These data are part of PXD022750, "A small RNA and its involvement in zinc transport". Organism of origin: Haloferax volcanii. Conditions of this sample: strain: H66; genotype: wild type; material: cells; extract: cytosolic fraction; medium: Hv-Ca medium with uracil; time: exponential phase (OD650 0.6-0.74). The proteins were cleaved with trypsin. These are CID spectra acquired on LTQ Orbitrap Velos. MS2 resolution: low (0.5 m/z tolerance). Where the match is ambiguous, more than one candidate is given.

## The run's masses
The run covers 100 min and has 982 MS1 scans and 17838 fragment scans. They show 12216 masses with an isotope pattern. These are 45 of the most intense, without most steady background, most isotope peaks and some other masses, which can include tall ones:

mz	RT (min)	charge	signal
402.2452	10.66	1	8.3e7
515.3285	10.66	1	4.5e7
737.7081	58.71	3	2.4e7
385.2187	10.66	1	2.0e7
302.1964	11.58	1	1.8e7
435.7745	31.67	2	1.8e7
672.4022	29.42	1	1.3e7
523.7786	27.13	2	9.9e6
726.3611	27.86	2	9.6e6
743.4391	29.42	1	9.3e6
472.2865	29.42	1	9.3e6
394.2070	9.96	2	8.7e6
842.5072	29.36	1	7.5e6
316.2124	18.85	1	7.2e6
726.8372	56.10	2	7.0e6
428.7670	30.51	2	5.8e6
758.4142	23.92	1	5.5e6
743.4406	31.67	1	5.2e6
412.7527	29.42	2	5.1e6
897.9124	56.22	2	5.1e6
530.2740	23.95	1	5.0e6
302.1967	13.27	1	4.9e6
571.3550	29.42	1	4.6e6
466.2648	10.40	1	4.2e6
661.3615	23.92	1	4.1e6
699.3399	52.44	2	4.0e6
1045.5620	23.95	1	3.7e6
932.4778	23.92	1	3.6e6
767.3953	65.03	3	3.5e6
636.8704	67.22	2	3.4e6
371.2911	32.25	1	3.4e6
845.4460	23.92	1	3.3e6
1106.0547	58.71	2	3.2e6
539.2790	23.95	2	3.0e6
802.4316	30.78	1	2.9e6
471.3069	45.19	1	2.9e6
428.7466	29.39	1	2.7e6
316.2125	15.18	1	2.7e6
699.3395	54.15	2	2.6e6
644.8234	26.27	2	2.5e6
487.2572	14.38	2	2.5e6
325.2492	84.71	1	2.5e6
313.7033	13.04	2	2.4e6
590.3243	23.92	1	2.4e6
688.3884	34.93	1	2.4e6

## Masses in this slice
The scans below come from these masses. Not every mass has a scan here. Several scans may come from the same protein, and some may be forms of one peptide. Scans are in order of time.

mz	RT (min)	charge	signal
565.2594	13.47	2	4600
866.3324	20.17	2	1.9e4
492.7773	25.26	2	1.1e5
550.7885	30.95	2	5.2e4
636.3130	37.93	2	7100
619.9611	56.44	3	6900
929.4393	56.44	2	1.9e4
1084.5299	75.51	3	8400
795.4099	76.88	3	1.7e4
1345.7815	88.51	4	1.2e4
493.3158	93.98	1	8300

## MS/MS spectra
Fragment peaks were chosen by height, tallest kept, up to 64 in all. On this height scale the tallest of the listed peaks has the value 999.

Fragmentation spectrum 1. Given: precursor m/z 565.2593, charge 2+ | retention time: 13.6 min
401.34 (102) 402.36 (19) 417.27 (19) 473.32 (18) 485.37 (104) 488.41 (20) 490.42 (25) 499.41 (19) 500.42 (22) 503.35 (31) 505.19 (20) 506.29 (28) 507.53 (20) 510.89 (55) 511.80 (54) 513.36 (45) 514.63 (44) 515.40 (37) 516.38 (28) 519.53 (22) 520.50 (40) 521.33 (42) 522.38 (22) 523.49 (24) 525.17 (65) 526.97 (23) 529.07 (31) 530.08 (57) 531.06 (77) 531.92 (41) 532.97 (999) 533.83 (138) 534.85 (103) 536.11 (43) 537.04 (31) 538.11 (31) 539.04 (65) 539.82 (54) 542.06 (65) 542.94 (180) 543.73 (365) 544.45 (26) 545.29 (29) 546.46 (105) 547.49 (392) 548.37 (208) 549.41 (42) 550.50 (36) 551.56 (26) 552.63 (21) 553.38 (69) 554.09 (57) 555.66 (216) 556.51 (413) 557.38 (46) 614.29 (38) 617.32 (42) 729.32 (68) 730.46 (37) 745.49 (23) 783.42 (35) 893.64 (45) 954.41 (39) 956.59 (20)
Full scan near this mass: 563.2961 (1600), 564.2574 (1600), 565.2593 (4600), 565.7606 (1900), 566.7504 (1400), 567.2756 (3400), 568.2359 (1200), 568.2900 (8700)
Interpretation: TPDAQTDPER
Conf.: 90%
Peaks accounted for: 401.34 is y3 +PER, 617.32 is y5 +TD, 745.49 is y6 +Q, 513.36 is b5, 614.29 is b6 +T, 729.32 is b7 +D, 556.51 is precursor-H2O++, 402.36 is y3 iso1, 730.46 is b7 iso1

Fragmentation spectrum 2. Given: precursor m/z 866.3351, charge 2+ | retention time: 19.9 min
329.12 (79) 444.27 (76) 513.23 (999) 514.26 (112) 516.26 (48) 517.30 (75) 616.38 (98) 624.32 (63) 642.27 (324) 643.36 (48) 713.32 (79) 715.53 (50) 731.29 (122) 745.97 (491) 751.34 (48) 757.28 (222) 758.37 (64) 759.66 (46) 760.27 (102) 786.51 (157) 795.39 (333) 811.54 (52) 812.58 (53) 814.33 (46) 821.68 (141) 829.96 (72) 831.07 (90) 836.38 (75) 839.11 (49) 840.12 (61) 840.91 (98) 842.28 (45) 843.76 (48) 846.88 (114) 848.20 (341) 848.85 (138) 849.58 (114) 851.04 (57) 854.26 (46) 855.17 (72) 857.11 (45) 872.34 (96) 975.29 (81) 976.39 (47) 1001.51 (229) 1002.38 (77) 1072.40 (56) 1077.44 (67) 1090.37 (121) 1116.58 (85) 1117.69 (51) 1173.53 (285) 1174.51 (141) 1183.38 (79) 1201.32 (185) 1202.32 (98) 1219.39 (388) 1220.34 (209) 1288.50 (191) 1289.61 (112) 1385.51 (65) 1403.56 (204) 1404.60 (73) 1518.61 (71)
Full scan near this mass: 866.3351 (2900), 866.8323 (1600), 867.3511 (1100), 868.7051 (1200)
Interpretation: AAADDDGDEDDEPSGPR
Conf.: 99%
Peaks accounted for: 513.23 is y5, 642.27 is y6 +E, 757.28 is y7 +D, 872.34 is y8 +D, 1001.51 is y9 +E, 1116.58 is y10 +D, 1173.53 is y11 +G, 1288.50 is y12 +D, 1403.56 is y13 +D, 1518.61 is y14 +D, 760.27 is y14++, 795.39 is y15++ +A, 831.07 is y16++ +A, 444.27 is b5, 616.38 is b7 +DG, 731.29 is b8 +D, 975.29 is b10 +ED, 1090.37 is b11 +D, 1219.39 is b12 +E, 624.32 is y6-H2O, 786.51 is y15-H2O++, 713.32 is b8-H2O, 842.28 is b9-H2O, 1072.40 is b11-H2O, 1201.32 is b12-H2O, 514.26 is y5 iso1, 643.36 is y6 iso1, 758.37 is y7 iso1, 976.39 is b10 iso1, 1002.38 is y9 iso1, 1117.69 is y10 iso1, 1174.51 is y11 iso1, 1202.32 is b12-H2O iso1, 1220.34 is b12 iso1, 1289.61 is y12 iso1, 1404.60 is y13 iso1

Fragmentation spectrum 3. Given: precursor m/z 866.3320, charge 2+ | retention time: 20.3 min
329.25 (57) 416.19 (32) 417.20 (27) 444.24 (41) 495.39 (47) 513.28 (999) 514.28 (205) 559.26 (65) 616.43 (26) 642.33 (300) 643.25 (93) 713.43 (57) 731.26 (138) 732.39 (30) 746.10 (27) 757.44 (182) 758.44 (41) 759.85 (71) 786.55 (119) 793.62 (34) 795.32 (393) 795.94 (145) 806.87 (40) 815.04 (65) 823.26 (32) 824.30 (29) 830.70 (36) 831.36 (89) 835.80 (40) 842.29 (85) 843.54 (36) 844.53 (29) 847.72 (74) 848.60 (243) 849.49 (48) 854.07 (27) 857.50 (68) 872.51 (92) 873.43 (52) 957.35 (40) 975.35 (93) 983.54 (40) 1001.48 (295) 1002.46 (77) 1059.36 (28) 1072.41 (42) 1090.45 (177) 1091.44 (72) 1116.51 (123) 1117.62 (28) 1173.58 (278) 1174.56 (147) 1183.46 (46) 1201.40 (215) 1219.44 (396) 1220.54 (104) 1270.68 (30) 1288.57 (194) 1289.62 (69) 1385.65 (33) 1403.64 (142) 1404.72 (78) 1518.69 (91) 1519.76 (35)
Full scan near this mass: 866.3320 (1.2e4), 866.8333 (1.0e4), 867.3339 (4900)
Same precursor as scan 2 and at about the same time. Recurring here: that scan's y8, y9, y10, y11, y12, y14, y14++ and y15++.
Interpretation: AAADDDGDEDDEPSGPR
Conf.: 99%
Peaks accounted for: 513.28 is y5, 642.33 is y6 +E, 757.44 is y7 +D, 872.51 is y8 +D, 1001.48 is y9 +E, 1116.51 is y10 +D, 1173.58 is y11 +G, 1288.57 is y12 +D, 1518.69 is y14 +DD, 759.85 is y14++, 795.32 is y15++ +A, 444.24 is b5, 559.26 is b6 +D, 616.43 is b7 +G, 731.26 is b8 +D, 975.35 is b10 +ED, 1090.45 is b11 +D, 1219.44 is b12 +E, 495.39 is y5-H2O, 983.54 is y9-H2O, 1270.68 is y12-H2O, 786.55 is y15-H2O++, 713.43 is b8-H2O, 842.29 is b9-H2O, 957.35 is b10-H2O, 1072.41 is b11-H2O, 1201.40 is b12-H2O, 1403.64 is y13 or b14, 857.50 is precursor-H2O++, 514.28 is y5 iso1, 643.25 is y6 iso1, 732.39 is b8 iso1, 758.44 is y7 iso1, 873.43 is y8 iso1, 1002.46 is y9 iso1, 1091.44 is b11 iso1, 1117.62 is y10 iso1, 1174.56 is y11 iso1, 1220.54 is b12 iso1, 1289.62 is y12 iso1, 1519.76 is y14 iso1

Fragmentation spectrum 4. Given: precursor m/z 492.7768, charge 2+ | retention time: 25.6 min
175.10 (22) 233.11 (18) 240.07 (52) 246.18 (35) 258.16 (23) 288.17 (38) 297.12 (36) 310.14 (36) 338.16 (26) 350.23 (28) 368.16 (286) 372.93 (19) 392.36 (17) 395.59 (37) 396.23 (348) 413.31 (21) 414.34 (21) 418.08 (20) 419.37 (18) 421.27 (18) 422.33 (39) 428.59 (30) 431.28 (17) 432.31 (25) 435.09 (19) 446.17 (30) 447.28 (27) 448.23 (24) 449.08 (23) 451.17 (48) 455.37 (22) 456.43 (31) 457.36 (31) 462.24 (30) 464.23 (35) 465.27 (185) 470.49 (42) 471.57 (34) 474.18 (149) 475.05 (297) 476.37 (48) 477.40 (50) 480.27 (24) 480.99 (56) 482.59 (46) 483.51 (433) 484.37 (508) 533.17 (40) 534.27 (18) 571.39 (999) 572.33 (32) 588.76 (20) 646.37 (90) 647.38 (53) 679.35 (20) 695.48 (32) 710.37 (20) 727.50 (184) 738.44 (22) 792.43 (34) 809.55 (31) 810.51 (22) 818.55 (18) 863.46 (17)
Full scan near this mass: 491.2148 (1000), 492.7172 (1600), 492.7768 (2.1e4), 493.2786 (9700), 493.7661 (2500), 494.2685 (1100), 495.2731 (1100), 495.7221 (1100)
Interpretation: EQGVSPVIR
Conf.: 98%
Peaks accounted for: 175.10 is y1 +R, 288.17 is y2 +I, 484.37 is y4 +PV, 571.39 is y5 +S, 727.50 is y7 +GV, 258.16 is b2 +EQ, 240.07 is b2-H2O, 297.12 is b3-H2O, 396.23 is b4-H2O, 792.43 is b8-H2O, 483.51 is precursor-H2O++, 572.33 is y5 iso1

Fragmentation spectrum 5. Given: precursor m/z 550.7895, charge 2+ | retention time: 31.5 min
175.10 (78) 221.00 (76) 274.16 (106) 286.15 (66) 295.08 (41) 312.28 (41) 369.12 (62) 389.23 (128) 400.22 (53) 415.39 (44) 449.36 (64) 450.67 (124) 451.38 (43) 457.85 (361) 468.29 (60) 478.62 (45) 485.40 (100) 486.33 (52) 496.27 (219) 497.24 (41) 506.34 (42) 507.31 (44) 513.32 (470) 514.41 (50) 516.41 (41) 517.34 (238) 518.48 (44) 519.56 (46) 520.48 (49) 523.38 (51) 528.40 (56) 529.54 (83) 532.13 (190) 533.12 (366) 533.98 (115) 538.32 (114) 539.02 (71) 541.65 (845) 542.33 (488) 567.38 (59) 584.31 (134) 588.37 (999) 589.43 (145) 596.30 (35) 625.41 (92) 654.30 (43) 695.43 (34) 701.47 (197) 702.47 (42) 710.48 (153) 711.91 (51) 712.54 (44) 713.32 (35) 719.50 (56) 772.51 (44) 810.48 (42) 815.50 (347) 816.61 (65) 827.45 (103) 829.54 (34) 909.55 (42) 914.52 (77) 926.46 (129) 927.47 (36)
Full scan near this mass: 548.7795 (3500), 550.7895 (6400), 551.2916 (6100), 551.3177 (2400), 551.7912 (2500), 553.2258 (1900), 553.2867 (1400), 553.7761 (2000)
Interpretation: GEVNIAQDVR
Conf.: 99%
Peaks accounted for: 175.10 is y1 +R, 274.16 is y2 +V, 389.23 is y3 +D, 517.34 is y4 +Q, 588.37 is y5 +A, 701.47 is y6 +I, 815.50 is y7 +N, 914.52 is y8 +V, 457.85 is y8++, 286.15 is b3 +GEV, 400.22 is b4 +N, 513.32 is b5 +I, 584.31 is b6 +A, 712.54 is b7 +Q, 827.45 is b8 +D, 926.46 is b9 +V, 496.27 is b5-NH3, 567.38 is b6-NH3, 695.43 is b7-NH3, 810.48 is b8-NH3, 909.55 is b9-NH3, 541.65 is precursor-H2O++, 497.24 is b5-NH3 iso1, 514.41 is b5 iso1, 518.48 is y4 iso1, 589.43 is y5 iso1, 702.47 is y6 iso1, 816.61 is y7 iso1, 927.47 is b9 iso1

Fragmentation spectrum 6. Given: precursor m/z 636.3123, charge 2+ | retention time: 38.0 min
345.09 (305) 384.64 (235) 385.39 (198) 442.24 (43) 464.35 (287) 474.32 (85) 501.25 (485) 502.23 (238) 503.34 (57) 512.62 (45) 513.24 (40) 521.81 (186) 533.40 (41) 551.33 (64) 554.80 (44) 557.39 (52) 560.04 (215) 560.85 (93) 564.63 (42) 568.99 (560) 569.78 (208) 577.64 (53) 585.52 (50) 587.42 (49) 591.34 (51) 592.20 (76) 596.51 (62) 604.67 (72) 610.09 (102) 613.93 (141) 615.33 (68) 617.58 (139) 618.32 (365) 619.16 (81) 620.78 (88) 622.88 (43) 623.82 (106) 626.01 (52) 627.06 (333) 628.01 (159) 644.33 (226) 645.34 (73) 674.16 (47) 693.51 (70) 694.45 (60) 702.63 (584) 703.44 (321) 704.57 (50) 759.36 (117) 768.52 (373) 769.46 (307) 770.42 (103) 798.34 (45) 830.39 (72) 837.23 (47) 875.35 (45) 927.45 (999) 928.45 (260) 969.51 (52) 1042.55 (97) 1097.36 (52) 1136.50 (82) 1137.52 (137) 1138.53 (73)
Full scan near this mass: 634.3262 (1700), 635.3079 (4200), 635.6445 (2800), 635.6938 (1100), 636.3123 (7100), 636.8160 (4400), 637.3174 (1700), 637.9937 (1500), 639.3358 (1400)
Interpretation: TGADPADGLEAVR
Conf.: 99%
Peaks accounted for: 474.32 is y4, 587.42 is y5 +L, 644.33 is y6 +G, 759.36 is y7 +D, 830.39 is y8 +A, 927.45 is y9 +P, 464.35 is y9++, 1042.55 is y10 +D, 521.81 is y10++, 557.39 is y11++ +A, 442.24 is b5, 513.24 is b6 +A, 798.34 is b9 +DGL, 1097.36 is b12 +EAV, 345.09 is b4 or y3, 627.06 is precursor-H2O++, 645.34 is y6 iso1, 928.45 is y9 iso1

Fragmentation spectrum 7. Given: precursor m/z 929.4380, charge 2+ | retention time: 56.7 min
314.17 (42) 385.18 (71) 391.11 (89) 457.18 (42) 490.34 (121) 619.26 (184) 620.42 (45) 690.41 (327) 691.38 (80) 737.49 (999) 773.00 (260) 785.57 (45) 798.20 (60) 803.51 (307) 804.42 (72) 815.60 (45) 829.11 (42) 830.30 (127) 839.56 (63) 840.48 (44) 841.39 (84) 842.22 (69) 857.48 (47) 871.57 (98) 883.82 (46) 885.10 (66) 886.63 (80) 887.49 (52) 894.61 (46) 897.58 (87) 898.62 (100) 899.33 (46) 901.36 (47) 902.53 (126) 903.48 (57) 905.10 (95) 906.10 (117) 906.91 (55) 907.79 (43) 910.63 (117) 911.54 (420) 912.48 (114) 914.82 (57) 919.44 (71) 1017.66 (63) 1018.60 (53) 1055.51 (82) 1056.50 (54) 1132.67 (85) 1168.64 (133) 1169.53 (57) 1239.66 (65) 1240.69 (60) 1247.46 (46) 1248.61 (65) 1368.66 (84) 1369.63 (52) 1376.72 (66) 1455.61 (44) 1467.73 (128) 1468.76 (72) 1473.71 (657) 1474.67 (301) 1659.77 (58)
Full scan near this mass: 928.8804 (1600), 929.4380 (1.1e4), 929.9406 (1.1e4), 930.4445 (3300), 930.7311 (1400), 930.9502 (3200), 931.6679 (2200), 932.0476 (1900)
Interpretation: VVDAPEDDDVLAEVSER
Conf.: 99%
Peaks accounted for: 391.11 is y3 +SER, 490.34 is y4 +V, 619.26 is y5 +E, 690.41 is y6 +A, 803.51 is y7 +L, 902.53 is y8 +V, 1017.66 is y9 +D, 1132.67 is y10 +D, 1376.72 is y12 +ED, 1473.71 is y13 +P, 737.49 is y13++, 773.00 is y14++ +A, 1659.77 is y15 +D, 830.30 is y15++, 314.17 is b3 +VVD, 385.18 is b4 +A, 841.39 is b8, 1055.51 is b10 +DV, 1168.64 is b11 +L, 1239.66 is b12 +A, 1368.66 is b13 +E, 1467.73 is b14 +V, 785.57 is y7-H2O, 1455.61 is y13-H2O, 620.42 is y5 iso1, 691.38 is y6 iso1, 804.42 is y7 iso1, 903.48 is y8 iso1, 1056.50 is b10 iso1, 1169.53 is b11 iso1, 1240.69 is b12 iso1, 1369.63 is b13 iso1, 1468.76 is b14 iso1, 1474.67 is y13 iso1

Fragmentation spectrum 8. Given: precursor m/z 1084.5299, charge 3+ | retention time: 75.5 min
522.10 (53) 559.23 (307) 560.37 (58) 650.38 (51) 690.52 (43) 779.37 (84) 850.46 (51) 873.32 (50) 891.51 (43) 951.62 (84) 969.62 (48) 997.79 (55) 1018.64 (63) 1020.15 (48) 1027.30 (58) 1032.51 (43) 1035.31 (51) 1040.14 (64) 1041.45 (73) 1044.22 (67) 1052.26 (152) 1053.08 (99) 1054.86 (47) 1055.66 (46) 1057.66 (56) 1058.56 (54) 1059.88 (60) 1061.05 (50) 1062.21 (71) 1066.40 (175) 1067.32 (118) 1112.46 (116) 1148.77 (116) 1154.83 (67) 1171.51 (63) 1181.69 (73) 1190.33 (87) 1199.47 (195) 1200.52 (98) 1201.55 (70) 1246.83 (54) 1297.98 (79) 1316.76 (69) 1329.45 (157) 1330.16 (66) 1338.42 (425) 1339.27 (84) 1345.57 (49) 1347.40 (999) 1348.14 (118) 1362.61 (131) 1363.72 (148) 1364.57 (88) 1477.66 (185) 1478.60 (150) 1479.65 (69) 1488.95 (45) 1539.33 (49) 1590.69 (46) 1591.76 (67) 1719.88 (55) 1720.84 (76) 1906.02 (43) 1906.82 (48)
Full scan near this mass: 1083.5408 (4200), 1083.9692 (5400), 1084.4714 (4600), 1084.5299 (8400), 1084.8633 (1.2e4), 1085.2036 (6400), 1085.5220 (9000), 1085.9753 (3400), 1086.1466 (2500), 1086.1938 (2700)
Interpretation: DSHPDLTGGTAEEALESTGIVLNANTVPGETR
Conf.: 90%
Peaks accounted for: 559.23 is y5, 873.32 is y8 +NTV, 1171.51 is y11 +LNA, 1052.26 is b11, 1190.33 is b24++, 1347.40 is b27++ +NTV, 1488.95 is b30++ +PGE, 1539.33 is b31++ +T, 1363.72 is b14-H2O, 1477.66 is b15-NH3, 1338.42 is b27-H2O++, 560.37 is y5 iso1, 1053.08 is b11 iso1, 1364.57 is b14-H2O iso1, 1478.60 is b15-NH3 iso1

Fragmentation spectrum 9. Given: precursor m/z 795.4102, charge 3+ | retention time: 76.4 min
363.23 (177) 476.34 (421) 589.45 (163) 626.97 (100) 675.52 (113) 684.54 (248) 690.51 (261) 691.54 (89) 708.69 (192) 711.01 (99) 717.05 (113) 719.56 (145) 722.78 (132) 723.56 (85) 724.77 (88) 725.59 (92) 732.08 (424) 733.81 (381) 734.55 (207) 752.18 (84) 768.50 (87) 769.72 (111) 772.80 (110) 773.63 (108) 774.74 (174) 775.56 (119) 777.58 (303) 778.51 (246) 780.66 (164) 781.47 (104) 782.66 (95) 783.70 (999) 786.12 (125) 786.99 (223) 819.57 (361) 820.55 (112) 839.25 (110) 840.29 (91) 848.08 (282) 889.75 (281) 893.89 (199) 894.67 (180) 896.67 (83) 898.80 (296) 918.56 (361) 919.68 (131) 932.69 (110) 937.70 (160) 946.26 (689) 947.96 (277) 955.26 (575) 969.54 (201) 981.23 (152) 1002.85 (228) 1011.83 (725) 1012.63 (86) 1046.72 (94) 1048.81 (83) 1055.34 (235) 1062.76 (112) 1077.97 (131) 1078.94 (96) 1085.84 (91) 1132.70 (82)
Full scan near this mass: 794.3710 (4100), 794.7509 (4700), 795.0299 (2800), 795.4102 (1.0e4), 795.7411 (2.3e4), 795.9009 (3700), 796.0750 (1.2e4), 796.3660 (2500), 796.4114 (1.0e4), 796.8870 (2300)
Interpretation: VNDFVAHGEPSVDVVETLISTR
Conf.: 99%
Peaks accounted for: 363.23 is y3 +STR, 589.45 is y5 +LI, 690.51 is y6 +T, 819.57 is y7 +E, 918.56 is y8 +V, 1132.70 is y10 +DV, 708.69 is y13++ +PSV, 969.54 is b9, 626.97 is b12++ +PSV, 684.54 is b13++ +D, 733.81 is b14++ +V, 783.70 is b15++ +V, 848.08 is b16++ +E, 898.80 is b17++ +T, 1011.83 is b19++ +LI, 1055.34 is b20++ +S, 675.52 is b13-H2O++, 476.34 is y4 or b4, 946.26 is b18-H2O++ or y18-H2O++, 955.26 is y18++ or b18++, 691.54 is y6 iso1, 820.55 is y7 iso1, 919.68 is y8 iso1

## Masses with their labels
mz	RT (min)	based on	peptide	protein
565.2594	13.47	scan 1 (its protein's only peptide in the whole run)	TPDAQTDPER	gshA (rests on one peptide)
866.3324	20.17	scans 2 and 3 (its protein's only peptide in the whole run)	AAADDDGDEDDEPSGPR	2-oxo acid dehydrogenase subunit E2 (A0A8T5CPC6) (rests on one peptide)
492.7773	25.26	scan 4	EQGVSPVIR	rpl30
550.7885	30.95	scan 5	GEVNIAQDVR	rpl30
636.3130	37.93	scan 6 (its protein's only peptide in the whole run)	TGADPADGLEAVR	Polyprenyl synthetase family protein (A0A558GDD5) (rests on one peptide)
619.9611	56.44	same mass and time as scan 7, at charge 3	VVDAPEDDDVLAEVSER	glyA1
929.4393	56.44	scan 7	VVDAPEDDDVLAEVSER	glyA1
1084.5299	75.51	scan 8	DSHPDLTGGTAEEALESTGIVLNANTVPGETR	glyA1
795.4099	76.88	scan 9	VNDFVAHGEPSVDVVETLISTR	rpl30
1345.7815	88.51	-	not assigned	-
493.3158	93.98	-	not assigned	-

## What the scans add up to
- Scans 4, 5 and 9: 3 peptides of Large ribosomal subunit protein uL30 (rpl30, A0A8T5CUY6). These scans cover residues 9-18, 48-69 and 109-117 of its 154 residues.
- Scans 7 and 8: 2 peptides of Serine hydroxymethyltransferase (glyA1, D4GXG2). These scans cover residues 321-352 and 387-403 of its 415 residues.